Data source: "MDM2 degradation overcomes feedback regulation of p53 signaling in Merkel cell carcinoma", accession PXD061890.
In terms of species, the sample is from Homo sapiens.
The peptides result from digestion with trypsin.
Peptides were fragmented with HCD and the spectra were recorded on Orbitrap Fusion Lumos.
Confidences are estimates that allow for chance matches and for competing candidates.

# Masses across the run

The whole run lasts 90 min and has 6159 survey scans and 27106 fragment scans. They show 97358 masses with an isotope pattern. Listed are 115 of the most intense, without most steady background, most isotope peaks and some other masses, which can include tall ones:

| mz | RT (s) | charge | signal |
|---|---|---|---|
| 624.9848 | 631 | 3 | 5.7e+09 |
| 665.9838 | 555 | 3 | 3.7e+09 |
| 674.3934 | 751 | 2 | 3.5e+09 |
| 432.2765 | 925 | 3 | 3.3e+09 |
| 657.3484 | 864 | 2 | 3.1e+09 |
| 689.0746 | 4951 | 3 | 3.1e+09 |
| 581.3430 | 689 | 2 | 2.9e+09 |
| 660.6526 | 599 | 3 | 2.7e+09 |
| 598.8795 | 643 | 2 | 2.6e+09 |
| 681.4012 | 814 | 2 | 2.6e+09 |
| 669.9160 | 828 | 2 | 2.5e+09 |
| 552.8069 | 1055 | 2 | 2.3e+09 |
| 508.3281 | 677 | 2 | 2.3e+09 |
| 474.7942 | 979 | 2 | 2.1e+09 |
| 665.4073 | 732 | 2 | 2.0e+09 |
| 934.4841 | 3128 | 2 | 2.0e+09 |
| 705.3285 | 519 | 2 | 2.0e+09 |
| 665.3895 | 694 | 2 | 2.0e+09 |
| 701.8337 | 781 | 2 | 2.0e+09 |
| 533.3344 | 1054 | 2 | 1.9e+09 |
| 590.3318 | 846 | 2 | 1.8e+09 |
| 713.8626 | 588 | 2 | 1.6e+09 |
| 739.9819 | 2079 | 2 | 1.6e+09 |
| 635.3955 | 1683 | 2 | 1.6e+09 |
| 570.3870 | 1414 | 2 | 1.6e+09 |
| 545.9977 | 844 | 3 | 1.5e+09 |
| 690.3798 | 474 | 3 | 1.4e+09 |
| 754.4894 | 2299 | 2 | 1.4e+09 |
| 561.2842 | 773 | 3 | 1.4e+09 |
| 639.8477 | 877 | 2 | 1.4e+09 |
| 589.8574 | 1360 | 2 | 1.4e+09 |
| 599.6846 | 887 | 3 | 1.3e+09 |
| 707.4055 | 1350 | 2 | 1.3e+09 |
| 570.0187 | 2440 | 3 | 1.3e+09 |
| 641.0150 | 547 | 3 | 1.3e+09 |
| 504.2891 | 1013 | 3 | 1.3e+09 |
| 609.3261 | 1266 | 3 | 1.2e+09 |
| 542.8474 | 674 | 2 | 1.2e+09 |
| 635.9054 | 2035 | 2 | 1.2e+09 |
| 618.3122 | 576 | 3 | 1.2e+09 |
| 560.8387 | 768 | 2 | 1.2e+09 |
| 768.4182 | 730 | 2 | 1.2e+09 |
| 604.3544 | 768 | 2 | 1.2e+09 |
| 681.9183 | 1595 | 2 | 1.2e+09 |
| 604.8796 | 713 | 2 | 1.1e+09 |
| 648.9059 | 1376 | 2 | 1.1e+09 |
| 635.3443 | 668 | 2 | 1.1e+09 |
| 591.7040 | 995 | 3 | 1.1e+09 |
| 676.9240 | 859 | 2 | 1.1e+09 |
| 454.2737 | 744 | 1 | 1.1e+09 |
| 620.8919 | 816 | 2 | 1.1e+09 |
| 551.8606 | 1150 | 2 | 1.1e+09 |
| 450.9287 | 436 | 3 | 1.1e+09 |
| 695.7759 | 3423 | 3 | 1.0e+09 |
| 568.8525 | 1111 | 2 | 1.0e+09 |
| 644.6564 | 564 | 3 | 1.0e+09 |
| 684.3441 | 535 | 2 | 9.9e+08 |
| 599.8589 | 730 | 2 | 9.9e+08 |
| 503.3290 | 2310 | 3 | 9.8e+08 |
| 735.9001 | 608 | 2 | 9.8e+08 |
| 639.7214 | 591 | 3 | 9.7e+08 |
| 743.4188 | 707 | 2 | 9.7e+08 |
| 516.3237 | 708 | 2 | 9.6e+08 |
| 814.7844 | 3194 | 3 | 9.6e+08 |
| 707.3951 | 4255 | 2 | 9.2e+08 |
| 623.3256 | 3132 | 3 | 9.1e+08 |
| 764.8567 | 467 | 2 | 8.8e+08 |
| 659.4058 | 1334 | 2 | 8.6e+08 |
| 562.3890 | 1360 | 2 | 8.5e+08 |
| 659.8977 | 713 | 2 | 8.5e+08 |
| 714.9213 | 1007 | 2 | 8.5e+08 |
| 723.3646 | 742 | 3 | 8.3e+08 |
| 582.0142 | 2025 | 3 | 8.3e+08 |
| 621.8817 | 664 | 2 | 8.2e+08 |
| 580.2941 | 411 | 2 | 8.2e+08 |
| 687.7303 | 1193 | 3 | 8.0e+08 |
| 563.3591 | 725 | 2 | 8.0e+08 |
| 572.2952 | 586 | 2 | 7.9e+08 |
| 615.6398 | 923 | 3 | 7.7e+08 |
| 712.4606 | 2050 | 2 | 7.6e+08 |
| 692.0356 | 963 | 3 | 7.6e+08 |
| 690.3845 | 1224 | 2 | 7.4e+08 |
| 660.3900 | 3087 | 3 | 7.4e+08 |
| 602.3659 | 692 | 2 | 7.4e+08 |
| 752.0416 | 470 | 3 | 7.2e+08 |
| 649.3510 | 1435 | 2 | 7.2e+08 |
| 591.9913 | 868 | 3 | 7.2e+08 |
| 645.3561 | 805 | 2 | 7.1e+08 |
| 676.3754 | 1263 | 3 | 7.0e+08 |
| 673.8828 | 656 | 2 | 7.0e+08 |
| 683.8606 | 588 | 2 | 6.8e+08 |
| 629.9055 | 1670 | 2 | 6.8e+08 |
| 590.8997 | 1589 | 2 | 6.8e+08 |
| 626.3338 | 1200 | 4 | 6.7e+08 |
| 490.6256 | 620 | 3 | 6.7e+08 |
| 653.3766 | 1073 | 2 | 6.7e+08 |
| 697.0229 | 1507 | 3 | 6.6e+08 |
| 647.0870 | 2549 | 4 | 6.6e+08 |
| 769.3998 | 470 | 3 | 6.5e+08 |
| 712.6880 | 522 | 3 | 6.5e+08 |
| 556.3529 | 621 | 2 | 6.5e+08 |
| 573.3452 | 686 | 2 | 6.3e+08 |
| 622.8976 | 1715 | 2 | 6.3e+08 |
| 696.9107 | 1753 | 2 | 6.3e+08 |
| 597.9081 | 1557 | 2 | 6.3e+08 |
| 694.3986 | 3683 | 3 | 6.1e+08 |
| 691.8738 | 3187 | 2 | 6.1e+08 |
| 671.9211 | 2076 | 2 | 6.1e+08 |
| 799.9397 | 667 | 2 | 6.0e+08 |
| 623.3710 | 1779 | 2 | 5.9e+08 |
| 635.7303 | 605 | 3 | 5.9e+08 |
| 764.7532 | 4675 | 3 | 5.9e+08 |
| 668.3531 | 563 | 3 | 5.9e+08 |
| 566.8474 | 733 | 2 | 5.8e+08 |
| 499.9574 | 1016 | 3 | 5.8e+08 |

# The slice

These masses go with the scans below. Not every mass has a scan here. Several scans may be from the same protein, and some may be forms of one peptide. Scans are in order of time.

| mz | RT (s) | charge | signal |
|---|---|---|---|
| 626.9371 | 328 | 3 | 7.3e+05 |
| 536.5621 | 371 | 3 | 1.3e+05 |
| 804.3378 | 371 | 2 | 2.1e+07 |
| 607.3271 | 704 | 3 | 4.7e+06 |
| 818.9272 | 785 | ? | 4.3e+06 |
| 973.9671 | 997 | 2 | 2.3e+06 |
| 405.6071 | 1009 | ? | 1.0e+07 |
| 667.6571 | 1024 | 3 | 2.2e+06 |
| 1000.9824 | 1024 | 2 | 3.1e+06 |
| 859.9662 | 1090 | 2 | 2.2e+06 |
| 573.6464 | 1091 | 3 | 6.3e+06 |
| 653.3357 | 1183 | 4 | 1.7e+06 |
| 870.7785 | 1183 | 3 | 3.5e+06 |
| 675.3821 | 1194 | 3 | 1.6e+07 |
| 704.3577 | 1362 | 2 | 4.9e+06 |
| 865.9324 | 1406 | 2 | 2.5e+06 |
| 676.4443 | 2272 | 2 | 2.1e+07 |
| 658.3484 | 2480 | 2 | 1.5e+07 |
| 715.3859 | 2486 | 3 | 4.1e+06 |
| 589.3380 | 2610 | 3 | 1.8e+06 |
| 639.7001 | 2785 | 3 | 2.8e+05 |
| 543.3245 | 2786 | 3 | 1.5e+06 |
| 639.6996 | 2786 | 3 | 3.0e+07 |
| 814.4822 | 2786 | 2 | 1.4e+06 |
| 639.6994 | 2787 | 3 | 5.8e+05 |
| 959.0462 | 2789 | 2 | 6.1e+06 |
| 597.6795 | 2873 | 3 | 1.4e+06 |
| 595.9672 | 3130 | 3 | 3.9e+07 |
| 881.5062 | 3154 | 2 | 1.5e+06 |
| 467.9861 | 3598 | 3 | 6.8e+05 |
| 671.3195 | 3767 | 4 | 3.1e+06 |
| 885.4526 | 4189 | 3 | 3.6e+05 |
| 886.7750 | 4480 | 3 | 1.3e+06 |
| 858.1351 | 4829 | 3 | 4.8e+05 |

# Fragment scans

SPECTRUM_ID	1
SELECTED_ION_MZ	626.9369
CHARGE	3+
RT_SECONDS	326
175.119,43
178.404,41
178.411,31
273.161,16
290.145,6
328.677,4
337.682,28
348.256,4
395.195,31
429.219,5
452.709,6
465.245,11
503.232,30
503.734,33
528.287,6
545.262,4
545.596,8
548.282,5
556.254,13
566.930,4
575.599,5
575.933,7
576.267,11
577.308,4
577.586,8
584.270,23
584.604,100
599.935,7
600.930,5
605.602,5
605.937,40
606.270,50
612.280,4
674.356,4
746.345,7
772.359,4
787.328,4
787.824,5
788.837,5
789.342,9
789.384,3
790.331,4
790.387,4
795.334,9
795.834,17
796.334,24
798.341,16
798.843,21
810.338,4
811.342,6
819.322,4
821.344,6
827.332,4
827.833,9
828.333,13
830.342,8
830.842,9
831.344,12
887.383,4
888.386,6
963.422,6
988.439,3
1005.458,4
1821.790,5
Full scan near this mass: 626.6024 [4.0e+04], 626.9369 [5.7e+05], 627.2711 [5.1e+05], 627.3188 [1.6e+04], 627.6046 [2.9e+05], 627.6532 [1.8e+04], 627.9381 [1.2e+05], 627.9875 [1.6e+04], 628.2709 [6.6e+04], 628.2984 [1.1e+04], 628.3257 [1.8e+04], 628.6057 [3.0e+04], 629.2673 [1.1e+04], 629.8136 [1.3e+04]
Call: [TMTpro]-C[Carbamidomethyl]M[Oxidation]M[Oxidation]DTDDEVRDR
Reliability: firm
Could also be: none
From: Coatomer subunit gamma-2 (COPG2, Q9UBF2)
Interpreted peaks: [(175.119, "y1"), (290.145, "y2"), (273.161, "y4^2"), (674.356, "y5"), (337.682, "y5^2"), (789.384, "y6"), (395.195, "y6^2"), (452.709, "y7^2"), (1005.458, "y8"), (503.232, "y8^2"), (465.245, "b1"), (612.280, "b2"), (795.334, "b10^2"), (429.219, "y3-NH3"), (528.287, "y4-NH3"), (328.677, "y5-H2O^2"), (772.359, "y6-NH3"), (887.383, "y7-NH3"), (988.439, "y8-NH3"), (548.282, "b2-CH4SO"), (810.338, "b4-CH4SO"), (605.602, "parent-CH4SO^3"), (503.734, "y8^2 isotope"), (795.834, "b10^2 isotope"), (796.334, "b10^2 2nd isotope")]

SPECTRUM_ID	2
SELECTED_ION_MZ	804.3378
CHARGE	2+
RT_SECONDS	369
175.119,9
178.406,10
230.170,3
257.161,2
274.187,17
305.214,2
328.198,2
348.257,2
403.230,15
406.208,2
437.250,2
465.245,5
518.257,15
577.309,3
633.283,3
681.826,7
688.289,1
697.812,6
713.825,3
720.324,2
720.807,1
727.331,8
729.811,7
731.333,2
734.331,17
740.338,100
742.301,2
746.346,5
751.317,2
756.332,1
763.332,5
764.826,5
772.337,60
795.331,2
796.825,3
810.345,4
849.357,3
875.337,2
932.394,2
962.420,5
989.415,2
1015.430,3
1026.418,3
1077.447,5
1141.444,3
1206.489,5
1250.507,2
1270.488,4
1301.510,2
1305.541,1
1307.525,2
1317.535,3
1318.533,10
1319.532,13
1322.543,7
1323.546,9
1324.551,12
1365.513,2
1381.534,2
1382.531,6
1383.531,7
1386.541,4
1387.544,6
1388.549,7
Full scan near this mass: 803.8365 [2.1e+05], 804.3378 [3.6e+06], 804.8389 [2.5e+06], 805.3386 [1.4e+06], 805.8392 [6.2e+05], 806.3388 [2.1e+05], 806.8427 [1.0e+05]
Against scan 1, the neutral mass is about 271.13 Da lighter. The peaks in common include that scan's b1 and y1. Moved by the same mass: scan 1's y5 to 403.230 (y3 here), y6 to 518.257 (y4 here), y8 to 734.331 (y6 here).
Call: [TMTpro]-C[Carbamidomethyl]M[Oxidation]M[Oxidation]DTDDEVR
Reliability: firm
Could also be: none
From: Coatomer subunit gamma-2 (COPG2, Q9UBF2)
Interpreted peaks: [(175.119, "y1"), (274.187, "y2"), (403.230, "y3"), (518.257, "y4"), (633.283, "y5"), (734.331, "y6"), (849.357, "y7"), (465.245, "b1"), (257.161, "y2-NH3"), (932.394, "y8-CH4SO"), (810.345, "b4-CH4SO"), (1026.418, "b6-CH4SO"), (1141.444, "b7-CH4SO"), (1270.488, "b8-CH4SO"), (437.250, "a1"), (772.337, "parent-CH4SO^2"), (795.331, "parent-H2O^2"), (305.214, "whole tag")]

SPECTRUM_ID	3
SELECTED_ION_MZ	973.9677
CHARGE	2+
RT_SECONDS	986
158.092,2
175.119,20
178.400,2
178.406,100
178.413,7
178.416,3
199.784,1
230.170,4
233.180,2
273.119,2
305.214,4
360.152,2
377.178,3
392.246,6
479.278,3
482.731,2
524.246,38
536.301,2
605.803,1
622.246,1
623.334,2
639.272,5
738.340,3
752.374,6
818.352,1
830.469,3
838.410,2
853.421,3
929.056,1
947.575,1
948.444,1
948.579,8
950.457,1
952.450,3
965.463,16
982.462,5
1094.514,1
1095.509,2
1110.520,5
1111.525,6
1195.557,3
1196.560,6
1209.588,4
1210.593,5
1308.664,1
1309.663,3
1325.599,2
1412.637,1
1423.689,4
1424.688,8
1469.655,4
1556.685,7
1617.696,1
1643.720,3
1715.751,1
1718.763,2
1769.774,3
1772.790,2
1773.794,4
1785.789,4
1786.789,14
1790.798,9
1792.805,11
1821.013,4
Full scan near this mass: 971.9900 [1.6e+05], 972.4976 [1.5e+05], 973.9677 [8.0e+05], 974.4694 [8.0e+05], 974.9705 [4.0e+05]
Call: [TMTpro]-SSGSETEQVVDFSDR
Reliability: firm
Could also be: none
From: Histone acetyltransferase KAT7 (KAT7, O95251)
Interpreted peaks: [(175.119, "y1"), (377.178, "y3"), (524.246, "y4"), (639.272, "y5"), (738.340, "y6"), (965.463, "y8"), (1094.514, "y9"), (1195.557, "y10"), (392.246, "b1"), (479.278, "b2"), (536.301, "b3"), (623.334, "b4"), (752.374, "b5"), (853.421, "b6"), (982.462, "b7"), (1110.520, "b8"), (1209.588, "b9"), (1308.664, "b10"), (1423.689, "b11"), (158.092, "y1-NH3"), (273.119, "y2-NH3"), (360.152, "y3-NH3"), (622.246, "y5-NH3"), (948.444, "y8-NH3"), (305.214, "whole tag"), (1111.525, "b8 isotope"), (1210.593, "b9 isotope")]

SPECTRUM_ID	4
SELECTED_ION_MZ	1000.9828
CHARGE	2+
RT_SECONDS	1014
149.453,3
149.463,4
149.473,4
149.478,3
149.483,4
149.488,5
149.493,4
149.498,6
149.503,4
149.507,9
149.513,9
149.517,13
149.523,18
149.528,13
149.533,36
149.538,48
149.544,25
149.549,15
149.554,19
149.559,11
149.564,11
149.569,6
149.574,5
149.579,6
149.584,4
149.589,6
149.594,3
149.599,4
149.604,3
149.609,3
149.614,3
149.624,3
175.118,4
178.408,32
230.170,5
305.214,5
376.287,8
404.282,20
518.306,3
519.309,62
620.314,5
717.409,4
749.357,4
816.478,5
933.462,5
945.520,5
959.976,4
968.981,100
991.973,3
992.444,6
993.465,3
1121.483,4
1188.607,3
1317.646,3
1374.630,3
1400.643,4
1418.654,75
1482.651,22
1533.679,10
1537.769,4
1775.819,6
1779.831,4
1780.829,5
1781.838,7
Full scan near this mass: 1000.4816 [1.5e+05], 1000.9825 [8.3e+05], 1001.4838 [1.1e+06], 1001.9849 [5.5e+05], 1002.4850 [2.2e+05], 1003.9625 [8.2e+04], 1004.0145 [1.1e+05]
Call: [TMTpro]-VDPTVENEETFM[Oxidation]NR
Reliability: firm
Could also be: none
From: Mortality factor 4-like protein 1 (MORF4L1, Q9UBU8)
Interpreted peaks: [(175.118, "y1"), (1482.651, "y12"), (404.282, "b1"), (519.309, "b2"), (717.409, "b4"), (816.478, "b5"), (945.520, "b6"), (1188.607, "b8"), (1317.646, "b9"), (620.314, "y5-CH4SO"), (749.357, "y6-CH4SO"), (992.444, "y8-CH4SO"), (1121.483, "y9-CH4SO"), (1418.654, "y12-CH4SO"), (1533.679, "y13-CH4SO"), (376.287, "a1"), (968.981, "parent-CH4SO^2"), (991.973, "parent-H2O^2"), (305.214, "whole tag")]

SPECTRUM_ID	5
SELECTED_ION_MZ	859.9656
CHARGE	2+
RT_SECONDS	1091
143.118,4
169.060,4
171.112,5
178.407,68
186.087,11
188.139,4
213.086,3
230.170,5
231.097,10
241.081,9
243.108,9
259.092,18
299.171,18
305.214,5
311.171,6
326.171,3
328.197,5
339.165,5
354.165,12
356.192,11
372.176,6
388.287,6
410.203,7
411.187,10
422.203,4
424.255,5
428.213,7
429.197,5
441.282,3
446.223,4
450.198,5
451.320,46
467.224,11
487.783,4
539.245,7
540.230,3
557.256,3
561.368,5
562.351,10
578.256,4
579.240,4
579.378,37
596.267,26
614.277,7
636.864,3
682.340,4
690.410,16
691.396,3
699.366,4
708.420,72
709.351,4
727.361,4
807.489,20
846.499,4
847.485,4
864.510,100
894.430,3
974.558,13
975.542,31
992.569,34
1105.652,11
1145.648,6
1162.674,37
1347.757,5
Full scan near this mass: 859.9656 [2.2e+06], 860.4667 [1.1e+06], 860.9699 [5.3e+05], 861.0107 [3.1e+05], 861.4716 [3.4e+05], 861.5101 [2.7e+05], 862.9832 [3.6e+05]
Call: EELGQGLQGVEQK[TMTpro]
Reliability: firm
Could also be: none
From: Cytoskeleton-associated protein 4 (CKAP4, Q07065)
Interpreted peaks: [(451.320, "y1"), (579.378, "y2"), (708.420, "y3"), (807.489, "y4"), (864.510, "y5"), (992.569, "y6"), (1105.652, "y7"), (1162.674, "y8"), (1347.757, "y10"), (259.092, "b2"), (372.176, "b3"), (429.197, "b4"), (557.256, "b5"), (614.277, "b6"), (727.361, "b7"), (561.368, "y2-H2O"), (562.351, "y2-NH3"), (690.410, "y3-H2O"), (691.396, "y3-NH3"), (846.499, "y5-H2O"), (847.485, "y5-NH3"), (974.558, "y6-H2O"), (975.542, "y6-NH3"), (487.783, "y6-H2O^2"), (1145.648, "y8-NH3"), (636.864, "y9-H2O^2"), (241.081, "b2-H2O"), (354.165, "b3-H2O"), (411.187, "b4-H2O"), (539.245, "b5-H2O"), (540.230, "b5-NH3"), (596.267, "b6-H2O"), (709.351, "b7-H2O"), (894.430, "b9-H2O"), (231.097, "a2"), (699.366, "a7"), (143.118, "internal-LG-CO"), (171.112, "internal-LG"), (186.087, "internal-GQ"), (243.108, "internal-GQG"), (299.171, "internal-LGQ"), (356.192, "internal-LGQG"), (428.213, "internal-ELGQ"), (305.214, "whole tag")]

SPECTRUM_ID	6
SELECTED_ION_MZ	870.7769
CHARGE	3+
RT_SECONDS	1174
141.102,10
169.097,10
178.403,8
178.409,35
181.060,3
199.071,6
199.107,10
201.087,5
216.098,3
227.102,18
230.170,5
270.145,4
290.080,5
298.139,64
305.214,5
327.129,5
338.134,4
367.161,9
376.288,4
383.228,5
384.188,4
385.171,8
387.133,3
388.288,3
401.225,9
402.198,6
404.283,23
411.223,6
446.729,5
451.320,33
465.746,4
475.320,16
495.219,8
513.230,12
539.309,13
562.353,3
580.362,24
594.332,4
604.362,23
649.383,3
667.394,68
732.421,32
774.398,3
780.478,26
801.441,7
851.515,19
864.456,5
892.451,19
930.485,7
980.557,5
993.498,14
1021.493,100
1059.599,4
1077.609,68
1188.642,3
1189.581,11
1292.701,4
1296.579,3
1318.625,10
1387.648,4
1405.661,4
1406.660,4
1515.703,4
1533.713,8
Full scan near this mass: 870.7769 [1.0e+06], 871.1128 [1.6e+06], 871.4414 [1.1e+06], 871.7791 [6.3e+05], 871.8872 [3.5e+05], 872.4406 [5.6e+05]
Call: [TMTpro]-VAEQC[Carbamidomethyl]EPAESQPEALSEK[TMTpro]
Reliability: firm
Could also be: none
From: TATA element modulatory factor (TMF1, P82094)
Interpreted peaks: [(451.320, "y1"), (580.362, "y2"), (667.394, "y3"), (780.478, "y4"), (851.515, "y5"), (980.557, "y6"), (1077.609, "y7"), (539.309, "y7^2"), (1292.701, "y9"), (404.283, "b1"), (475.320, "b2"), (604.362, "b3"), (732.421, "b4"), (892.451, "b5"), (1021.493, "b6"), (1189.581, "b8"), (1318.625, "b9"), (1405.661, "b10"), (1533.713, "b11"), (562.353, "y2-H2O"), (649.383, "y3-H2O"), (1059.599, "y7-H2O"), (1188.642, "y8-NH3"), (594.332, "y8-H2O^2"), (1387.648, "b10-H2O"), (1515.703, "b11-H2O"), (376.288, "a1"), (864.456, "a5"), (993.498, "a6"), (141.102, "internal-PA-CO"), (169.097, "internal-PA"), (199.107, "internal-EP-CO"), (201.087, "internal-AE"), (216.098, "internal-SQ"), (227.102, "internal-EP"), (290.080, "internal-C[Carbamidomethyl]E"), (298.139, "internal-EPA"), (385.171, "internal-PAES"), (387.133, "internal-C[Carbamidomethyl]EP"), (411.223, "internal-PEAL"), (513.230, "internal-PAESQ"), (305.214, "whole tag"), (1406.660, "b10 isotope")]

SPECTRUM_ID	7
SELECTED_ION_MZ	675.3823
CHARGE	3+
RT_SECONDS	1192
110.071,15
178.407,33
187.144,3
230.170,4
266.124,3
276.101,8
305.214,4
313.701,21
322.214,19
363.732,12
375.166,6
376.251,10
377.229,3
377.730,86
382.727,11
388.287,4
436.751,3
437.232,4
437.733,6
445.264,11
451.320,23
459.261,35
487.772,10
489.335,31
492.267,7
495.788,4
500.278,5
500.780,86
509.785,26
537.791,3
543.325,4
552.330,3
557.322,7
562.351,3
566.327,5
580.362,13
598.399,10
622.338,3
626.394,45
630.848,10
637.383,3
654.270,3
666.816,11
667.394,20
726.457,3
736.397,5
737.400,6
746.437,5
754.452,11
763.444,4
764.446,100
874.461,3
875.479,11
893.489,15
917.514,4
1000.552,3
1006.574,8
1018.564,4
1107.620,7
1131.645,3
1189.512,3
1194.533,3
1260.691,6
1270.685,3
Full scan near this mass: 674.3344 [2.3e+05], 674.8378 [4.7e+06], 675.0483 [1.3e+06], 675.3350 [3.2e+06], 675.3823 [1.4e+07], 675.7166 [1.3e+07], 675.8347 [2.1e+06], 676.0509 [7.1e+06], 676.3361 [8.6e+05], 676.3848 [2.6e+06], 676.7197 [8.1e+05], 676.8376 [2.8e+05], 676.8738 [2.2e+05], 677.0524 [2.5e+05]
Call: [TMTpro]-ALHQYTLEPSEK[TMTpro]
Reliability: firm
Could also be: none
From: Coatomer subunit gamma-2 (COPG2, Q9UBF2)
Interpreted peaks: [(451.320, "y1"), (580.362, "y2"), (667.394, "y3"), (764.446, "y4"), (382.727, "y4^2"), (893.489, "y5"), (1006.574, "y6"), (1107.620, "y7"), (1270.685, "y8"), (376.251, "b1"), (489.335, "b2"), (626.394, "b3"), (313.701, "b3^2"), (754.452, "b4"), (377.730, "b4^2"), (917.514, "b5"), (459.261, "b5^2"), (1018.564, "b6"), (509.785, "b6^2"), (1131.645, "b7"), (566.327, "b7^2"), (1260.691, "b8"), (630.848, "b8^2"), (562.351, "y2-H2O"), (746.437, "y4-H2O"), (875.479, "y5-H2O"), (1000.552, "b6-H2O"), (500.780, "b6-H2O^2"), (557.322, "b7-H2O^2"), (622.338, "b8-NH3^2"), (598.399, "a3"), (726.457, "a4"), (266.124, "internal-HQ"), (110.071, "imm(H)"), (305.214, "whole tag")]

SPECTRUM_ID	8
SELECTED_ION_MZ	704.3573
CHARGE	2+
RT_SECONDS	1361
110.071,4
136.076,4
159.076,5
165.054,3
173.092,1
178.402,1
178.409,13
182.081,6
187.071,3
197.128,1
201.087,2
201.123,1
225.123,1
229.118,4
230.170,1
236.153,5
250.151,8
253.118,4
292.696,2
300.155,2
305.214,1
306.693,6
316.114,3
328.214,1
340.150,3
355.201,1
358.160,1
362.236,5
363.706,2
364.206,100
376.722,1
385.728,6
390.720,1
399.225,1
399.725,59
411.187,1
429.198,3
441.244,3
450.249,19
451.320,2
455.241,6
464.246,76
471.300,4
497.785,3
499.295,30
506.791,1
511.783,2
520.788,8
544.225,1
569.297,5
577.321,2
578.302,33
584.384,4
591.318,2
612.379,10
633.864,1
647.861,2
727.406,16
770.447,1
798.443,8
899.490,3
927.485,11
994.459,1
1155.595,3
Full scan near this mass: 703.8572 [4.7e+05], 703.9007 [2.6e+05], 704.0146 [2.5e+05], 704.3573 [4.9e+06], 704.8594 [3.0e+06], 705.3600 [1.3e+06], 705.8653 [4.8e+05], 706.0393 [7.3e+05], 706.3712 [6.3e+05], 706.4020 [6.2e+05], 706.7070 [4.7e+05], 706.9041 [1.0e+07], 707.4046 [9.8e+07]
Call: [TMTpro]-GHLDAELDAY
Reliability: firm
Could also be: none
From: Chromatin target of PRMT1 protein (CHTOP, Q9Y3Y2)
Interpreted peaks: [(182.081, "y1"), (253.118, "y2"), (362.236, "b1"), (499.295, "b2"), (612.379, "b3"), (727.406, "b4"), (798.443, "b5"), (399.725, "b5^2"), (927.485, "b6"), (464.246, "b6^2"), (520.788, "b7^2"), (1155.595, "b8"), (578.302, "b8^2"), (390.720, "b5-H2O^2"), (455.241, "b6-H2O^2"), (511.783, "b7-H2O^2"), (569.297, "b8-H2O^2"), (471.300, "a2"), (584.384, "a3"), (770.447, "a5"), (899.490, "a6"), (159.076, "internal-DA-CO"), (173.092, "internal-AE-CO"), (187.071, "internal-DA"), (201.087, "internal-AE"), (201.123, "internal-LD-CO"), (229.118, "internal-LD"), (300.155, "internal-LDA"), (316.114, "internal-DAE"), (340.150, "internal-ELD-H2O"), (358.160, "internal-ELD"), (429.198, "internal-LDAE"), (110.071, "imm(H)"), (136.076, "imm(Y)"), (305.214, "whole tag")]

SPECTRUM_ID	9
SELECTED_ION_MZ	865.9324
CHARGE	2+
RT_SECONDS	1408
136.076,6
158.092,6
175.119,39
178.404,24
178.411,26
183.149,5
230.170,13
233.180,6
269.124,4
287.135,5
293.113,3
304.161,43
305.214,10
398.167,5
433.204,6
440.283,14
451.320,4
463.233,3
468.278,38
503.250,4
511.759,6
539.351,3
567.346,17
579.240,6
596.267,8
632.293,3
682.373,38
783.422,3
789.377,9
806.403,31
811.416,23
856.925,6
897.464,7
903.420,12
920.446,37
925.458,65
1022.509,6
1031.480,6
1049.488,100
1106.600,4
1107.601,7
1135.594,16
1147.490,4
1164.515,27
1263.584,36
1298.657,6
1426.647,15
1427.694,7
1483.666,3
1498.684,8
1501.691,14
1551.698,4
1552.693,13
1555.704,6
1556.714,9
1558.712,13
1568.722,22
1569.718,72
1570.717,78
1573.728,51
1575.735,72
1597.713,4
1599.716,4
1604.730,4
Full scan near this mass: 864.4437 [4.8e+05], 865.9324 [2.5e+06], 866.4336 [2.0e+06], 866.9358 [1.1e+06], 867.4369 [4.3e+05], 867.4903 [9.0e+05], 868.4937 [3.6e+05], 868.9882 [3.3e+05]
Call: [TMTpro]-YVDENPLYEER
Reliability: firm
Could also be: none
From: Zinc finger protein 318 (ZNF318, Q5VUA4)
Interpreted peaks: [(175.119, "y1"), (304.161, "y2"), (433.204, "y3"), (596.267, "y4"), (806.403, "y6"), (920.446, "y7"), (1049.488, "y8"), (1164.515, "y9"), (1263.584, "y10"), (632.293, "y10^2"), (468.278, "b1"), (567.346, "b2"), (682.373, "b3"), (811.416, "b4"), (925.458, "b5"), (1022.509, "b6"), (1135.594, "b7"), (1298.657, "b8"), (1427.694, "b9"), (158.092, "y1-NH3"), (287.135, "y2-NH3"), (579.240, "y4-NH3"), (789.377, "y6-NH3"), (903.420, "y7-NH3"), (1031.480, "y8-H2O"), (1147.490, "y9-NH3"), (440.283, "a1"), (539.351, "a2"), (783.422, "a4"), (897.464, "a5"), (1107.601, "a7"), (856.925, "parent-H2O^2"), (293.113, "internal-YE"), (503.250, "internal-PLYE"), (136.076, "imm(Y)"), (305.214, "whole tag")]

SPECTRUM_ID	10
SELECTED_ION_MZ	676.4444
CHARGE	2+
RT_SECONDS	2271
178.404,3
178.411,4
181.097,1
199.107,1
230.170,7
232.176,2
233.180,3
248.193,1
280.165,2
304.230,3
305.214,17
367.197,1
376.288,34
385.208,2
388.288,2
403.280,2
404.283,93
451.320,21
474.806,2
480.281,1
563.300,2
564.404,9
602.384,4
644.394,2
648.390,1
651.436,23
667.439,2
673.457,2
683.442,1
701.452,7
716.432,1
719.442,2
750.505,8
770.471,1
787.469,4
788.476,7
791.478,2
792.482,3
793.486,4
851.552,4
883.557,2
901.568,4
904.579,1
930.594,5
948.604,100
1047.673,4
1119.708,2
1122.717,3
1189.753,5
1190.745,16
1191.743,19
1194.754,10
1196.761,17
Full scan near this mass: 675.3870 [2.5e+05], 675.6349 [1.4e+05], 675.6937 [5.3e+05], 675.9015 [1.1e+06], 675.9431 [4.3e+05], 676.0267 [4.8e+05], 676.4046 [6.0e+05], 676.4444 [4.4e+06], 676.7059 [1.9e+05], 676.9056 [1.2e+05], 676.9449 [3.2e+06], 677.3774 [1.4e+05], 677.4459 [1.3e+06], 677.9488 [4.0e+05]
Call: [TMTpro]-VPTVSLK[TMTpro]
Reliability: firm
Could also be: none
From: TATA element modulatory factor (TMF1, P82094)
Interpreted peaks: [(451.320, "y1"), (564.404, "y2"), (651.436, "y3"), (750.505, "y4"), (851.552, "y5"), (948.604, "y6"), (474.806, "y6^2"), (404.283, "b1"), (602.384, "b3"), (701.452, "b4"), (788.476, "b5"), (901.568, "b6"), (930.594, "y6-H2O"), (683.442, "b4-H2O"), (770.471, "b5-H2O"), (883.557, "b6-H2O"), (376.288, "a1"), (673.457, "a4"), (667.439, "parent-H2O^2"), (181.097, "internal-PT-H2O"), (199.107, "internal-PT"), (385.208, "internal-PTVS"), (305.214, "whole tag")]

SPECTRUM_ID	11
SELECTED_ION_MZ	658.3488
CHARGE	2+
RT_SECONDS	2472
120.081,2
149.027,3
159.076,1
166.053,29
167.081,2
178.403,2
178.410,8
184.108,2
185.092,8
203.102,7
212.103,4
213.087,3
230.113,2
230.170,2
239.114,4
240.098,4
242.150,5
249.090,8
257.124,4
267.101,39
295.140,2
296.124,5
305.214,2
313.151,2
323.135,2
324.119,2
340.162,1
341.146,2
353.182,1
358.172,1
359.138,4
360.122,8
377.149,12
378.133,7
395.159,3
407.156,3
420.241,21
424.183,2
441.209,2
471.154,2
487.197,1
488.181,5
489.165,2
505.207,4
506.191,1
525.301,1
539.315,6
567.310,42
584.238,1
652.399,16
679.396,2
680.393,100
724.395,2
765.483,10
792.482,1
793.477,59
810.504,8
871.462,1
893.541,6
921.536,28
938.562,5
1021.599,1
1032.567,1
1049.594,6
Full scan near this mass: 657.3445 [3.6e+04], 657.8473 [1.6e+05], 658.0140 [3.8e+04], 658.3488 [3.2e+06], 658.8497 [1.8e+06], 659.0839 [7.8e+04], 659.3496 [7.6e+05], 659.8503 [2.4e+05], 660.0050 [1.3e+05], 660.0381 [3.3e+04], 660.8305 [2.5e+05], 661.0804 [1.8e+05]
Call: [TMTpro]-DFLLQQTM[Oxidation]
Reliability: firm
Could also be: none
From: Lactoylglutathione lyase (GLO1, Q04760)
Interpreted peaks: [(166.053, "y1"), (267.101, "y2"), (395.159, "y3"), (420.241, "b1"), (567.310, "b2"), (680.393, "b3"), (793.477, "b4"), (921.536, "b5"), (1049.594, "b6"), (203.102, "y2-CH4SO"), (249.090, "y2-H2O"), (377.149, "y3-H2O"), (378.133, "y3-NH3"), (505.207, "y4-H2O"), (506.191, "y4-NH3"), (1032.567, "b6-NH3"), (539.315, "a2"), (652.399, "a3"), (765.483, "a4"), (893.541, "a5"), (1021.599, "a6"), (212.103, "internal-QT-H2O"), (230.113, "internal-QT"), (242.150, "internal-LQ"), (257.124, "internal-QQ"), (340.162, "internal-QQT-H2O"), (358.172, "internal-QQT"), (120.081, "imm(F)"), (305.214, "whole tag")]

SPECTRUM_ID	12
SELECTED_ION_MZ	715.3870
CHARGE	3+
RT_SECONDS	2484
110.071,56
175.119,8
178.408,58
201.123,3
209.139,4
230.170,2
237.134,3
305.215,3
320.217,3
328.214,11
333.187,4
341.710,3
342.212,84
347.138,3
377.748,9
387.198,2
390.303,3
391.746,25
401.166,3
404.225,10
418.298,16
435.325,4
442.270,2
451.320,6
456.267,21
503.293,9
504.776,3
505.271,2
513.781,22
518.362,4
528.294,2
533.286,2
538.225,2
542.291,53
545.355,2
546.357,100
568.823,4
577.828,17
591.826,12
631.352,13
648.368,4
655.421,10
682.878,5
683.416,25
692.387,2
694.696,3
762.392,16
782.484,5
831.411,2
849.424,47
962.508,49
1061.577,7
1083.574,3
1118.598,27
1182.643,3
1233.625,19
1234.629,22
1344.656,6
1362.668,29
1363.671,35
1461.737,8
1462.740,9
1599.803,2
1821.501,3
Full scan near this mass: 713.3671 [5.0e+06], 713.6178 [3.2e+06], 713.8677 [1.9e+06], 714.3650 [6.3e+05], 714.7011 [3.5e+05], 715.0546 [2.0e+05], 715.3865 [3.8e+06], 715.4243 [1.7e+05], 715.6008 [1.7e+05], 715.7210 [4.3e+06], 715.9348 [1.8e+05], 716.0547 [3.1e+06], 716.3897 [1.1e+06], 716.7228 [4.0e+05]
Call: [TMTpro]-LQHVEDGVLSMQVASAR
Reliability: firm
Could also be: none
From: Cytoskeleton-associated protein 4 (CKAP4, Q07065)
Interpreted peaks: [(175.119, "y1"), (333.187, "y3"), (404.225, "y4"), (503.293, "y5"), (631.352, "y6"), (762.392, "y7"), (849.424, "y8"), (962.508, "y9"), (1061.577, "y10"), (1118.598, "y11"), (1233.625, "y12"), (1362.668, "y13"), (1461.737, "y14"), (418.298, "b1"), (546.357, "b2"), (683.416, "b3"), (342.212, "b3^2"), (782.484, "b4"), (391.746, "b4^2"), (456.267, "b5^2"), (513.781, "b6^2"), (1083.574, "b7"), (542.291, "b7^2"), (1182.643, "b8"), (591.826, "b8^2"), (648.368, "b9^2"), (387.198, "y4-NH3"), (831.411, "y8-H2O"), (1344.656, "y13-H2O"), (504.776, "b6-H2O^2"), (505.271, "b6-NH3^2"), (533.286, "b7-H2O^2"), (682.878, "b10-H2O^2"), (390.303, "a1"), (518.362, "a2"), (655.421, "a3"), (201.123, "internal-LS"), (209.139, "internal-HV-CO"), (237.134, "internal-HV"), (347.138, "internal-SMQ"), (401.166, "internal-VEDG"), (110.071, "imm(H)"), (305.215, "whole tag"), (1234.629, "y12 isotope"), (1363.671, "y13 isotope"), (1462.740, "y14 isotope")]

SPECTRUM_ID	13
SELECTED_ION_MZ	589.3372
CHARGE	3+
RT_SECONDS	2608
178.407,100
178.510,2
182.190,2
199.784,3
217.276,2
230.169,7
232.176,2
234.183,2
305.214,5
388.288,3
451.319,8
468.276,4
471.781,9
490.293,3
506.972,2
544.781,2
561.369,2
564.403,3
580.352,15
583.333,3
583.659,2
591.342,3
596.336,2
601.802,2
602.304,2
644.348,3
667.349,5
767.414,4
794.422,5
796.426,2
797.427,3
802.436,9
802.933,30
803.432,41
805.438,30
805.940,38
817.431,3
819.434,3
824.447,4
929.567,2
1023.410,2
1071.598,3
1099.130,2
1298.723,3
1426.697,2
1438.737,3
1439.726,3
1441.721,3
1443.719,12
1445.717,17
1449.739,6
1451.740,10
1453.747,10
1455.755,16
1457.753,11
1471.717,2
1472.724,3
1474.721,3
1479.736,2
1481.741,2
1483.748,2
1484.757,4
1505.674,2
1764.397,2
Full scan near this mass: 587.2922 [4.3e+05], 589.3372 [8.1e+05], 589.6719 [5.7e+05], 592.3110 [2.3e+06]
Call: [TMTpro]-YQVELENLK[TMTpro] plus a sodium ion in place of a proton (+21.982 Da), site not determined
Reliability: tentative
Could also be: none
From: TATA element modulatory factor (TMF1, P82094), if the peptide is right
Interpreted peaks: [(451.319, "y1"), (564.403, "y2"), (471.781, "y5^2"), (1071.598, "y6"), (1298.723, "y8"), (468.276, "b1"), (596.336, "b2"), (824.447, "b4"), (583.333, "parent-H2O^3"), (583.659, "parent-NH3^3"), (305.214, "whole tag")]

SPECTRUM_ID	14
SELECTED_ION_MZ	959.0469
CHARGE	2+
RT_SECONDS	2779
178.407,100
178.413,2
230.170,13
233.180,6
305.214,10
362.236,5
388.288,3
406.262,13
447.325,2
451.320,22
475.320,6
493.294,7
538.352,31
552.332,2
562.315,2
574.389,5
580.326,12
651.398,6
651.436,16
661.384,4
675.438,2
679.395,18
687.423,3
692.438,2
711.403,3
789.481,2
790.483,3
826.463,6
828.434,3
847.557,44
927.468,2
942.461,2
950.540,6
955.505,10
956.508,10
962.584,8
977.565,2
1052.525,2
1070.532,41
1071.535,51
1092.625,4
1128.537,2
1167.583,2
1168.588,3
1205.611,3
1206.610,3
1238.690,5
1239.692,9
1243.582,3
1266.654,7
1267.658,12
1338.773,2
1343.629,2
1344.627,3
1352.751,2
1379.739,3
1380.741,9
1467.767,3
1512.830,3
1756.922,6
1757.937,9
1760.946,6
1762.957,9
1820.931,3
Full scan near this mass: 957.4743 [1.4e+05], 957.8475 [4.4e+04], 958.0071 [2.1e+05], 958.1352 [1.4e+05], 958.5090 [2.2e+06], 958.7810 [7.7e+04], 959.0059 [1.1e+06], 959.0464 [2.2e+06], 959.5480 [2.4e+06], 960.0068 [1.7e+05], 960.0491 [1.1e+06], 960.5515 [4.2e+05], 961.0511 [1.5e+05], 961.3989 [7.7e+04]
Call: [TMTpro]-TSSVFEDPVISK[TMTpro]
Reliability: firm
Could also be: none
From: Small ribosomal subunit protein uS7m (MRPS7, Q9Y2R9)
Interpreted peaks: [(451.320, "y1"), (538.352, "y2"), (651.436, "y3"), (847.557, "y5"), (962.584, "y6"), (1238.690, "y8"), (406.262, "b1"), (493.294, "b2"), (580.326, "b3"), (679.395, "b4"), (826.463, "b5"), (955.505, "b6"), (1070.532, "b7"), (1167.583, "b8"), (1266.654, "b9"), (1379.739, "b10"), (562.315, "b3-H2O"), (661.384, "b4-H2O"), (1052.525, "b7-H2O"), (552.332, "a3"), (651.398, "a4"), (950.540, "parent-NH3^2"), (305.214, "whole tag"), (956.508, "b6 isotope"), (1071.535, "b7 isotope"), (1168.588, "b8 isotope")]

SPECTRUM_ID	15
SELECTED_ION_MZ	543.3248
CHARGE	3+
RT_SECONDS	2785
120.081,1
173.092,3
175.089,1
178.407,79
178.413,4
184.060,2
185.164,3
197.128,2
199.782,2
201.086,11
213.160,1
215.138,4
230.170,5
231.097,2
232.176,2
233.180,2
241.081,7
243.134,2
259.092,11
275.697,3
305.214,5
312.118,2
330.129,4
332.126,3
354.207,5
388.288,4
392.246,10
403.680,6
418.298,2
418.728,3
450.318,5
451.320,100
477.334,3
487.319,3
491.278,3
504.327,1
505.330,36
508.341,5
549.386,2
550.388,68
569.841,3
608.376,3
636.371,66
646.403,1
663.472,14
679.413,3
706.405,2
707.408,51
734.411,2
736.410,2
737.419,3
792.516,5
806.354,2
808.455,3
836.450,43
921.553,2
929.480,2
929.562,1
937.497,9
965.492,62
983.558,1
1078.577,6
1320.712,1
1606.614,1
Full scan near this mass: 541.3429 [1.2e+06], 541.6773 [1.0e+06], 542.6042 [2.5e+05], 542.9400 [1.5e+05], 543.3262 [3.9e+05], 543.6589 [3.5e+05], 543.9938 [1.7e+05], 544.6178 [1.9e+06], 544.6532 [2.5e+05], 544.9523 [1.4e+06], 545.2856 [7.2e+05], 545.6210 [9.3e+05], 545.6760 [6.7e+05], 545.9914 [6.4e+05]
Call: [TMTpro]-SIMAEELVK[TMTpro]
Reliability: firm
Could also be: none
From: TATA element modulatory factor (TMF1, P82094)
Interpreted peaks: [(451.320, "y1"), (550.388, "y2"), (275.697, "y2^2"), (663.472, "y3"), (792.516, "y4"), (921.553, "y5"), (392.246, "b1"), (505.330, "b2"), (636.371, "b3"), (707.408, "b4"), (836.450, "b5"), (965.492, "b6"), (1078.577, "b7"), (487.319, "b2-H2O"), (477.334, "a2"), (608.376, "a3"), (679.413, "a4"), (808.455, "a5"), (937.497, "a6"), (173.092, "internal-AE-CO"), (185.164, "internal-LV-CO"), (201.086, "internal-AE"), (213.160, "internal-LV"), (215.138, "internal-EL-CO"), (231.097, "internal-EE-CO"), (241.081, "internal-EE-H2O"), (243.134, "internal-EL"), (259.092, "internal-EE"), (312.118, "internal-AEE-H2O"), (330.129, "internal-AEE"), (332.126, "internal-MAE"), (305.214, "whole tag")]

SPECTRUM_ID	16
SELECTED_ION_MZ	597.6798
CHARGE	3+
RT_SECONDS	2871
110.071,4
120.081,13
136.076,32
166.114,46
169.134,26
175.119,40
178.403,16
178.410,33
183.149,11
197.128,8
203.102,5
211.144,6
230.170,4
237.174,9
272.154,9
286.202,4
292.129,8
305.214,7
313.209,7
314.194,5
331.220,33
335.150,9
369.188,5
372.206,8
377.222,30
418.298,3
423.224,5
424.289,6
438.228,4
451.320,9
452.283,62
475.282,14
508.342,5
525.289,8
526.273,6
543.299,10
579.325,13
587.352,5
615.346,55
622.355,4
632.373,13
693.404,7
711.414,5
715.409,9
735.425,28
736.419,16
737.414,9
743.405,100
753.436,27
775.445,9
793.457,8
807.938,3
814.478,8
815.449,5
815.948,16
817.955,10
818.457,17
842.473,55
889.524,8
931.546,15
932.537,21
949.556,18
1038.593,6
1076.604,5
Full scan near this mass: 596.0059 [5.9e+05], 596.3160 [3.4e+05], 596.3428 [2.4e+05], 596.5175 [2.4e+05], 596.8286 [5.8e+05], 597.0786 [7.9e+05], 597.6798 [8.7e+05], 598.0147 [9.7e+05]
Call: [TMTpro]-FYQVPVPLPDRR
Reliability: firm
Could also be: none
From: Small ribosomal subunit protein uS7m (MRPS7, Q9Y2R9)
Interpreted peaks: [(175.119, "y1"), (331.220, "y2"), (166.114, "y2^2"), (543.299, "y4"), (272.154, "y4^2"), (753.436, "y6"), (377.222, "y6^2"), (949.556, "y8"), (475.282, "y8^2"), (452.283, "b1"), (615.346, "b2"), (743.405, "b3"), (842.473, "b4"), (1038.593, "b6"), (313.209, "y2-H2O"), (314.194, "y2-NH3"), (525.289, "y4-H2O"), (526.273, "y4-NH3"), (735.425, "y6-H2O"), (931.546, "y8-H2O"), (932.537, "y8-NH3"), (424.289, "a1"), (587.352, "a2"), (715.409, "a3"), (814.478, "a4"), (169.134, "internal-VP-CO"), (183.149, "internal-PL-CO"), (197.128, "internal-VP"), (211.144, "internal-PL"), (292.129, "internal-YQ"), (369.188, "internal-PDR"), (423.224, "internal-PLPD"), (579.325, "internal-PLPDR"), (120.081, "imm(F)"), (136.076, "imm(Y)"), (305.214, "whole tag")]

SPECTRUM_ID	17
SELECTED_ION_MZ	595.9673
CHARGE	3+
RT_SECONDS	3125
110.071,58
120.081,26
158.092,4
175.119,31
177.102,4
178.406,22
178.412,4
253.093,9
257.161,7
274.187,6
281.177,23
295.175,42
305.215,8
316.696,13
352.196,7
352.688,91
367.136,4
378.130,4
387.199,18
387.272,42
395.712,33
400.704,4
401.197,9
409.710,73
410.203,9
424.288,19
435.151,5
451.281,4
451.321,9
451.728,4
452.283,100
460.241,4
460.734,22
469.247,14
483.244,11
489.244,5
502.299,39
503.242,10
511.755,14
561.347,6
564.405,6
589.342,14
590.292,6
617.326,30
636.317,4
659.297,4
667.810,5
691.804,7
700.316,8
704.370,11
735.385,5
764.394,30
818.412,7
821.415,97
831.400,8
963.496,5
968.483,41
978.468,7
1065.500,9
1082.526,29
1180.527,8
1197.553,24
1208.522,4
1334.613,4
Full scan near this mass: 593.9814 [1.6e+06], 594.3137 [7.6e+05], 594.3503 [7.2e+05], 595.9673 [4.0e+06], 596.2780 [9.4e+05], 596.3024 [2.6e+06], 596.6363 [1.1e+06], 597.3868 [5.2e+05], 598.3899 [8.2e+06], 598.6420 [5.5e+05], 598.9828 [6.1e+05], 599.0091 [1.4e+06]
Call: [TMTpro]-FHDNFGFDDLVR
Reliability: firm
Could also be: none
From: HCLS1-associated protein X-1 (HAX1, O00165)
Interpreted peaks: [(175.119, "y1"), (274.187, "y2"), (387.272, "y3"), (502.299, "y4"), (617.326, "y5"), (764.394, "y6"), (821.415, "y7"), (968.483, "y8"), (1082.526, "y9"), (1197.553, "y10"), (1334.613, "y11"), (667.810, "y11^2"), (452.283, "b1"), (589.342, "b2"), (295.175, "b2^2"), (704.370, "b3"), (352.688, "b3^2"), (818.412, "b4"), (409.710, "b4^2"), (483.244, "b5^2"), (511.755, "b6^2"), (700.316, "b9^2"), (158.092, "y1-NH3"), (257.161, "y2-NH3"), (1065.500, "y9-NH3"), (1180.527, "y10-NH3"), (659.297, "y11-NH3^2"), (400.704, "b4-H2O^2"), (401.197, "b4-NH3^2"), (503.242, "b6-NH3^2"), (691.804, "b9-NH3^2"), (424.288, "a1"), (561.347, "a2"), (590.292, "parent-NH3^3"), (253.093, "internal-HD"), (367.136, "internal-HDN"), (378.130, "internal-FDD"), (435.151, "internal-GFDD"), (110.071, "imm(H)"), (120.081, "imm(F)"), (305.215, "whole tag")]

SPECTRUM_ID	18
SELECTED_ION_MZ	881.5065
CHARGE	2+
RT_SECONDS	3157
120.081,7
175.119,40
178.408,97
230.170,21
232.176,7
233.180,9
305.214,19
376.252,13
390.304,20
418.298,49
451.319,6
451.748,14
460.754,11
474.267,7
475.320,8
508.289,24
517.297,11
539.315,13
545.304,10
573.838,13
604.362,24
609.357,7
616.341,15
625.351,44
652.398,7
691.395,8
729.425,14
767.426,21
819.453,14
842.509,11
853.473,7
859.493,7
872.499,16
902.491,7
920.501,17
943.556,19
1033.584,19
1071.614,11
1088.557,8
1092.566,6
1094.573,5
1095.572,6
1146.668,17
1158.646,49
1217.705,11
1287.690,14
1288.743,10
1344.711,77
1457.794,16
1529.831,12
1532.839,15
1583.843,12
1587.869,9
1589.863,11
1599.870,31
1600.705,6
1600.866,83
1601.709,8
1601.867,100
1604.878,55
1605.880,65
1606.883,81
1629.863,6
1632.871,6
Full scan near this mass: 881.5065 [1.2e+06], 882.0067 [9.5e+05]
Call: [TMTpro]-LGESQTLLAAAVER
Reliability: firm
Could also be: none
From: TATA element modulatory factor (TMF1, P82094)
Interpreted peaks: [(175.119, "y1"), (474.267, "y4"), (545.304, "y5"), (616.341, "y6"), (729.425, "y7"), (842.509, "y8"), (943.556, "y9"), (1071.614, "y10"), (1158.646, "y11"), (1287.690, "y12"), (1344.711, "y13"), (418.298, "b1"), (475.320, "b2"), (604.362, "b3"), (691.395, "b4"), (819.453, "b5"), (920.501, "b6"), (1033.584, "b7"), (1146.668, "b8"), (1217.705, "b9"), (1288.743, "b10"), (902.491, "b6-H2O"), (390.304, "a1"), (872.499, "parent-H2O^2"), (305.214, "whole tag")]

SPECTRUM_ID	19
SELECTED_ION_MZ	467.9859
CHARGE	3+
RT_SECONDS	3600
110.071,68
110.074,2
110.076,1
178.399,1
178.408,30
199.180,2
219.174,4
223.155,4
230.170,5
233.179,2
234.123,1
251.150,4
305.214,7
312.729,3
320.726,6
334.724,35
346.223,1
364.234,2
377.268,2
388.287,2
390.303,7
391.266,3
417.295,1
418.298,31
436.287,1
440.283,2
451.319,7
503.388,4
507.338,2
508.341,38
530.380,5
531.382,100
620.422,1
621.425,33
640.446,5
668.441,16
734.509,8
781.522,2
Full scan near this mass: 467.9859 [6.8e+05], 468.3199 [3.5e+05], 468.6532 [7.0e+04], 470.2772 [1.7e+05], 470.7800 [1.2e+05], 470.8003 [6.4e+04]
Call: [TMTpro]-ILHLLGK[TMTpro]
Reliability: firm
Could also be: none
From: Coatomer subunit gamma-2 (COPG2, Q9UBF2) (or a close relative)
Interpreted peaks: [(451.319, "y1"), (508.341, "y2"), (621.425, "y3"), (734.509, "y4"), (436.287, "y5^2"), (418.298, "b1"), (531.382, "b2"), (668.441, "b3"), (334.724, "b3^2"), (781.522, "b4"), (391.266, "b4^2"), (390.303, "a1"), (503.388, "a2"), (640.446, "a3"), (223.155, "internal-LH-CO"), (251.150, "internal-LH"), (364.234, "internal-LHL"), (110.071, "imm(H)"), (305.214, "whole tag")]

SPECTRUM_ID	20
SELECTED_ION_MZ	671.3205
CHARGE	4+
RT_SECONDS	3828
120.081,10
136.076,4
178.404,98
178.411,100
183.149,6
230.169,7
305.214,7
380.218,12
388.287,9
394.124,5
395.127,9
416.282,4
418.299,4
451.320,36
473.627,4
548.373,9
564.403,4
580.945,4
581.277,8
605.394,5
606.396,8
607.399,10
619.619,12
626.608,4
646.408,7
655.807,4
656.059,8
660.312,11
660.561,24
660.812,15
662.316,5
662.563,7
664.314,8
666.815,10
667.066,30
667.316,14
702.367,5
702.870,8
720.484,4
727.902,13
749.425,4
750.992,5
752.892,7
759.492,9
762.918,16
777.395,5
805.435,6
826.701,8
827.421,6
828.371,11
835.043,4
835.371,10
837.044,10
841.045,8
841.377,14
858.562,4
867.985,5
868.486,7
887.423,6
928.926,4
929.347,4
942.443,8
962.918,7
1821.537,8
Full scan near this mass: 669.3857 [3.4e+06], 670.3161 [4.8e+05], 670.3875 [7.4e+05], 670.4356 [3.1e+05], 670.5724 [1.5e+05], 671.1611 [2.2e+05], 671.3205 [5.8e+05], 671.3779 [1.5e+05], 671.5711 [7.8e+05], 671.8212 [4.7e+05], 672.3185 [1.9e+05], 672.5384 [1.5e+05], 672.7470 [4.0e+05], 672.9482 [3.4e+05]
Call: no reliable match

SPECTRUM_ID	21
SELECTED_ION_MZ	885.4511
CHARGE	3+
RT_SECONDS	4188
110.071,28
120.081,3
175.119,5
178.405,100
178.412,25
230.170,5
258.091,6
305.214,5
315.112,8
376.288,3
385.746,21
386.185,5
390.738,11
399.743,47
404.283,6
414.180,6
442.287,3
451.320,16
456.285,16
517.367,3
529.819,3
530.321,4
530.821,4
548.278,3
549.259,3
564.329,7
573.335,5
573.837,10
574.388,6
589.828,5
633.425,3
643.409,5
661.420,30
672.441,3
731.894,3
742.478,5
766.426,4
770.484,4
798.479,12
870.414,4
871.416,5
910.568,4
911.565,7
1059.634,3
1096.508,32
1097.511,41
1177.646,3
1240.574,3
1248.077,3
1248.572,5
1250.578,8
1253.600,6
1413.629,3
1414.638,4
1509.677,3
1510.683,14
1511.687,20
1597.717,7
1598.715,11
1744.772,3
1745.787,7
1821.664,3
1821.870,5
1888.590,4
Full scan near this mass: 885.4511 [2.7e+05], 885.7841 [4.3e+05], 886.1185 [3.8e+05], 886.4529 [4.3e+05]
Call: [TMTpro]-VLGSHLFSPC[Carbamidomethyl]GVPEFC[Carbamidomethyl]SISTR
Reliability: firm
Could also be: none
From: ERI1 exoribonuclease 3 (ERI3, O43414)
Interpreted peaks: [(175.119, "y1"), (870.414, "y7"), (1096.508, "y9"), (1509.677, "y13"), (404.283, "b1"), (517.367, "b2"), (574.388, "b3"), (661.420, "b4"), (798.479, "b5"), (399.743, "b5^2"), (911.565, "b6"), (456.285, "b6^2"), (529.819, "b7^2"), (573.335, "b8^2"), (643.409, "b4-H2O"), (390.738, "b5-H2O^2"), (564.329, "b8-H2O^2"), (376.288, "a1"), (633.425, "a4"), (770.484, "a5"), (315.112, "internal-PC[Carbamidomethyl]G"), (414.180, "internal-PC[Carbamidomethyl]GV"), (110.071, "imm(H)"), (120.081, "imm(F)"), (305.214, "whole tag"), (1097.511, "y9 isotope")]

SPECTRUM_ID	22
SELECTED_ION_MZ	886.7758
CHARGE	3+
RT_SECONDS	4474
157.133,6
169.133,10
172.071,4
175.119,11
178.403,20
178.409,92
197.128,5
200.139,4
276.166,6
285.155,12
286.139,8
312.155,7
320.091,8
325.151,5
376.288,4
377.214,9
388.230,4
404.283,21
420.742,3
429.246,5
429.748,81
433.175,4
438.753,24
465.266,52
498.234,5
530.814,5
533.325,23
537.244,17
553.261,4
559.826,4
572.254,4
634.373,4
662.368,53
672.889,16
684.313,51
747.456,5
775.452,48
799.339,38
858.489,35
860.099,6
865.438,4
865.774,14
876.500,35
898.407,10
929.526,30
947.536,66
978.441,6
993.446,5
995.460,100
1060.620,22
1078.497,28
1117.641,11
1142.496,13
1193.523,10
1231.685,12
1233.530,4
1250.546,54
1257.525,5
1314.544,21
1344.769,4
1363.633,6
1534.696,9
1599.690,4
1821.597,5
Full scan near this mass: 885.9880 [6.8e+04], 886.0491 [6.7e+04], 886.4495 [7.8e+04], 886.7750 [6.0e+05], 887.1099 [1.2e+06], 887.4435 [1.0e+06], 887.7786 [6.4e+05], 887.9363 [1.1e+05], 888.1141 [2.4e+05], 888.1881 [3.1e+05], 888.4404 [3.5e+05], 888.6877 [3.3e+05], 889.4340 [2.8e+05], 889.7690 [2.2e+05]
Call: [TMTpro]-VEELTALGNLGDM[Oxidation]PVDFC[Carbamidomethyl]TTR
Reliability: firm
Could also be: none
From: Zinc finger protein 318 (ZNF318, Q5VUA4)
Interpreted peaks: [(175.119, "y1"), (276.166, "y2"), (377.214, "y3"), (537.244, "y4"), (684.313, "y5"), (799.339, "y6"), (898.407, "y7"), (995.460, "y8"), (498.234, "y8^2"), (1142.496, "y9"), (1257.525, "y10"), (1314.544, "y11"), (404.283, "b1"), (533.325, "b2"), (662.368, "b3"), (775.452, "b4"), (876.500, "b5"), (947.536, "b6"), (1060.620, "b7"), (1117.641, "b8"), (1231.685, "b9"), (1344.769, "b10"), (978.441, "y8-NH3"), (1078.497, "y9-CH4SO"), (1193.523, "y10-CH4SO"), (1250.546, "y11-CH4SO"), (1363.633, "y12-CH4SO"), (1534.696, "y14-CH4SO"), (858.489, "b5-H2O"), (929.526, "b6-H2O"), (376.288, "a1"), (634.373, "a3"), (747.456, "a4"), (865.438, "parent-CH4SO^3"), (169.133, "internal-PV-CO"), (172.071, "internal-GN"), (197.128, "internal-PV"), (285.155, "internal-LGN"), (286.139, "internal-LGD"), (312.155, "internal-PVD"), (320.091, "internal-GDM[Oxidation]"), (433.175, "internal-LGDM[Oxidation]")]

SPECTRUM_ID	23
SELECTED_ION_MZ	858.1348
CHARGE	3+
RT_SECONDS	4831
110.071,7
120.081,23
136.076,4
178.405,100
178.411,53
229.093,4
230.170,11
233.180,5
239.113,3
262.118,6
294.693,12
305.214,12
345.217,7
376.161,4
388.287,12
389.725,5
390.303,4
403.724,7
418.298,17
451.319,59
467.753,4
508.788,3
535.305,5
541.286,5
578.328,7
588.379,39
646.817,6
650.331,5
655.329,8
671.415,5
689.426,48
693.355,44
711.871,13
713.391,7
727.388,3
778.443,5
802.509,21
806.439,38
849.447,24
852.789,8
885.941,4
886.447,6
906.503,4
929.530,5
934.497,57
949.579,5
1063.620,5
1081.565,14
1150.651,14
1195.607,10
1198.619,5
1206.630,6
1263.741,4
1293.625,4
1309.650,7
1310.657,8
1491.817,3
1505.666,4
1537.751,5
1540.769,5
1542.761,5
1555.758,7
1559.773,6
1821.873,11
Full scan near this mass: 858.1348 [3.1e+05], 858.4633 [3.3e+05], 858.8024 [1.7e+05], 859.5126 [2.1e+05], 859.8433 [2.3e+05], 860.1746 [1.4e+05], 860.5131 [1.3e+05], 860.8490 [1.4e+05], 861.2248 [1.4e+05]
Call: [TMTpro]-LC[Carbamidomethyl]DIQFNNLSNFITHK[TMTpro]
Reliability: firm
Could also be: none
From: Zinc finger protein ZFPM2 (ZFPM2, Q8WW38)
Interpreted peaks: [(451.319, "y1"), (588.379, "y2"), (294.693, "y2^2"), (689.426, "y3"), (345.217, "y3^2"), (802.509, "y4"), (949.579, "y5"), (1063.620, "y6"), (1150.651, "y7"), (1263.741, "y8"), (1491.817, "y10"), (418.298, "b1"), (578.328, "b2"), (693.355, "b3"), (806.439, "b4"), (934.497, "b5"), (1081.565, "b6"), (1195.607, "b7"), (1309.650, "b8"), (671.415, "y3-H2O"), (390.303, "a1"), (778.443, "a4"), (906.503, "a5"), (229.093, "internal-NN"), (239.113, "internal-TH"), (262.118, "internal-FN"), (376.161, "internal-FNN"), (110.071, "imm(H)"), (120.081, "imm(F)"), (305.214, "whole tag"), (1310.657, "b8 isotope")]

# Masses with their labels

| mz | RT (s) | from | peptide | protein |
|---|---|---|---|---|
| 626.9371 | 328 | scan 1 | [TMTpro]-C[Carbamidomethyl]M[Oxidation]M[Oxidation]DTDDEVRDR | COPG2 |
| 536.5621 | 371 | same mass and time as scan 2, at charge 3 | [TMTpro]-C[Carbamidomethyl]M[Oxidation]M[Oxidation]DTDDEVR | COPG2 |
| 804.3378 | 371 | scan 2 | [TMTpro]-C[Carbamidomethyl]M[Oxidation]M[Oxidation]DTDDEVR | COPG2 |
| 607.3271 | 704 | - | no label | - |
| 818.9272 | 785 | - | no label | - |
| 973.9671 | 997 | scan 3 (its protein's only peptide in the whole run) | [TMTpro]-SSGSETEQVVDFSDR | KAT7 (rests on one peptide) |
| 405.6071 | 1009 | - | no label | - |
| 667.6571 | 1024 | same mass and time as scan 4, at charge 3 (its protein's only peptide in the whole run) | [TMTpro]-VDPTVENEETFM[Oxidation]NR | MORF4L1 (rests on one peptide) |
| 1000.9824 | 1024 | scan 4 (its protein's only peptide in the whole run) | [TMTpro]-VDPTVENEETFM[Oxidation]NR | MORF4L1 (rests on one peptide) |
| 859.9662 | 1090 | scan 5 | EELGQGLQGVEQK[TMTpro] | CKAP4 |
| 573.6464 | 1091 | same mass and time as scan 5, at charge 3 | EELGQGLQGVEQK[TMTpro] | CKAP4 |
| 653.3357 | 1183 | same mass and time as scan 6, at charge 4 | [TMTpro]-VAEQC[Carbamidomethyl]EPAESQPEALSEK[TMTpro] | TMF1 |
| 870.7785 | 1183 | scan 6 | [TMTpro]-VAEQC[Carbamidomethyl]EPAESQPEALSEK[TMTpro] | TMF1 |
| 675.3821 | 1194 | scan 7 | [TMTpro]-ALHQYTLEPSEK[TMTpro] | COPG2 |
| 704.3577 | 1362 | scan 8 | [TMTpro]-GHLDAELDAY | CHTOP |
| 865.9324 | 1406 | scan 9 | [TMTpro]-YVDENPLYEER | ZNF318 |
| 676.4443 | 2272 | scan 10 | [TMTpro]-VPTVSLK[TMTpro] | TMF1 |
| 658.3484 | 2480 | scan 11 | [TMTpro]-DFLLQQTM[Oxidation] | GLO1 |
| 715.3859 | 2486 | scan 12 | [TMTpro]-LQHVEDGVLSMQVASAR | CKAP4 |
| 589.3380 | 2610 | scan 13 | [TMTpro]-YQVELENLK[TMTpro] and a sodium ion in place of a proton (+21.982 Da), position not fixed by the fragments (only a guess) | TMF1, if the peptide is right |
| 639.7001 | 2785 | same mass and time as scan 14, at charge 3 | [TMTpro]-TSSVFEDPVISK[TMTpro] | MRPS7 |
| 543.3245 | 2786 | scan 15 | [TMTpro]-SIMAEELVK[TMTpro] | TMF1 |
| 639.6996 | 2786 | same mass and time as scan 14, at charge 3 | [TMTpro]-TSSVFEDPVISK[TMTpro] | MRPS7 |
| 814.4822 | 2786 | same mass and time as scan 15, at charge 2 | [TMTpro]-SIMAEELVK[TMTpro] | TMF1 |
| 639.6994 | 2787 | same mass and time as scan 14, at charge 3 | [TMTpro]-TSSVFEDPVISK[TMTpro] | MRPS7 |
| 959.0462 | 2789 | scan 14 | [TMTpro]-TSSVFEDPVISK[TMTpro] | MRPS7 |
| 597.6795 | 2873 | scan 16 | [TMTpro]-FYQVPVPLPDRR | MRPS7 |
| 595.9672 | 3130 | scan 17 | [TMTpro]-FHDNFGFDDLVR | HAX1 |
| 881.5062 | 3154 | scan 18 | [TMTpro]-LGESQTLLAAAVER | TMF1 |
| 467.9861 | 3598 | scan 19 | [TMTpro]-ILHLLGK[TMTpro] | COPG2 (or a close relative) |
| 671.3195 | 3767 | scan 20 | no label | - |
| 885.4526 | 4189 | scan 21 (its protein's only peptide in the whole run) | [TMTpro]-VLGSHLFSPC[Carbamidomethyl]GVPEFC[Carbamidomethyl]SISTR | ERI3 (rests on one peptide) |
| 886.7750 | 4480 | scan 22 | [TMTpro]-VEELTALGNLGDM[Oxidation]PVDFC[Carbamidomethyl]TTR | ZNF318 |
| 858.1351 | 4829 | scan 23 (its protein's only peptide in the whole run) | [TMTpro]-LC[Carbamidomethyl]DIQFNNLSNFITHK[TMTpro] | ZFPM2 (rests on one peptide) |

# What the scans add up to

- Scans 1, 2, 7 and 19: 4 peptides of Coatomer subunit gamma-2 (COPG2, Q9UBF2). These scans cover residues 455-461, 516-527 and 561-572 of its 871 residues. 1 of the peptides could also come from a close relative.
- Scans 5 and 12: 2 peptides of Cytoskeleton-associated protein 4 (CKAP4, Q07065). These scans cover residues 149-161 and 413-429 of its 602 residues.
- Scans 6, 10, 15 and 18: 4 peptides of TATA element modulatory factor (TMF1, P82094). These scans cover residues 189-195, 427-444, 800-813 and 1015-1023 of its 1093 residues. Scan 13 may belong here too.
- Scans 9 and 22: 2 peptides of Zinc finger protein 318 (ZNF318, Q5VUA4). These scans cover residues 1167-1177 and 2008-2028 of its 2279 residues.
- Scans 14 and 16: 2 peptides of Small ribosomal subunit protein uS7m (MRPS7, Q9Y2R9). These scans cover residues 82-93 and 167-178 of its 242 residues.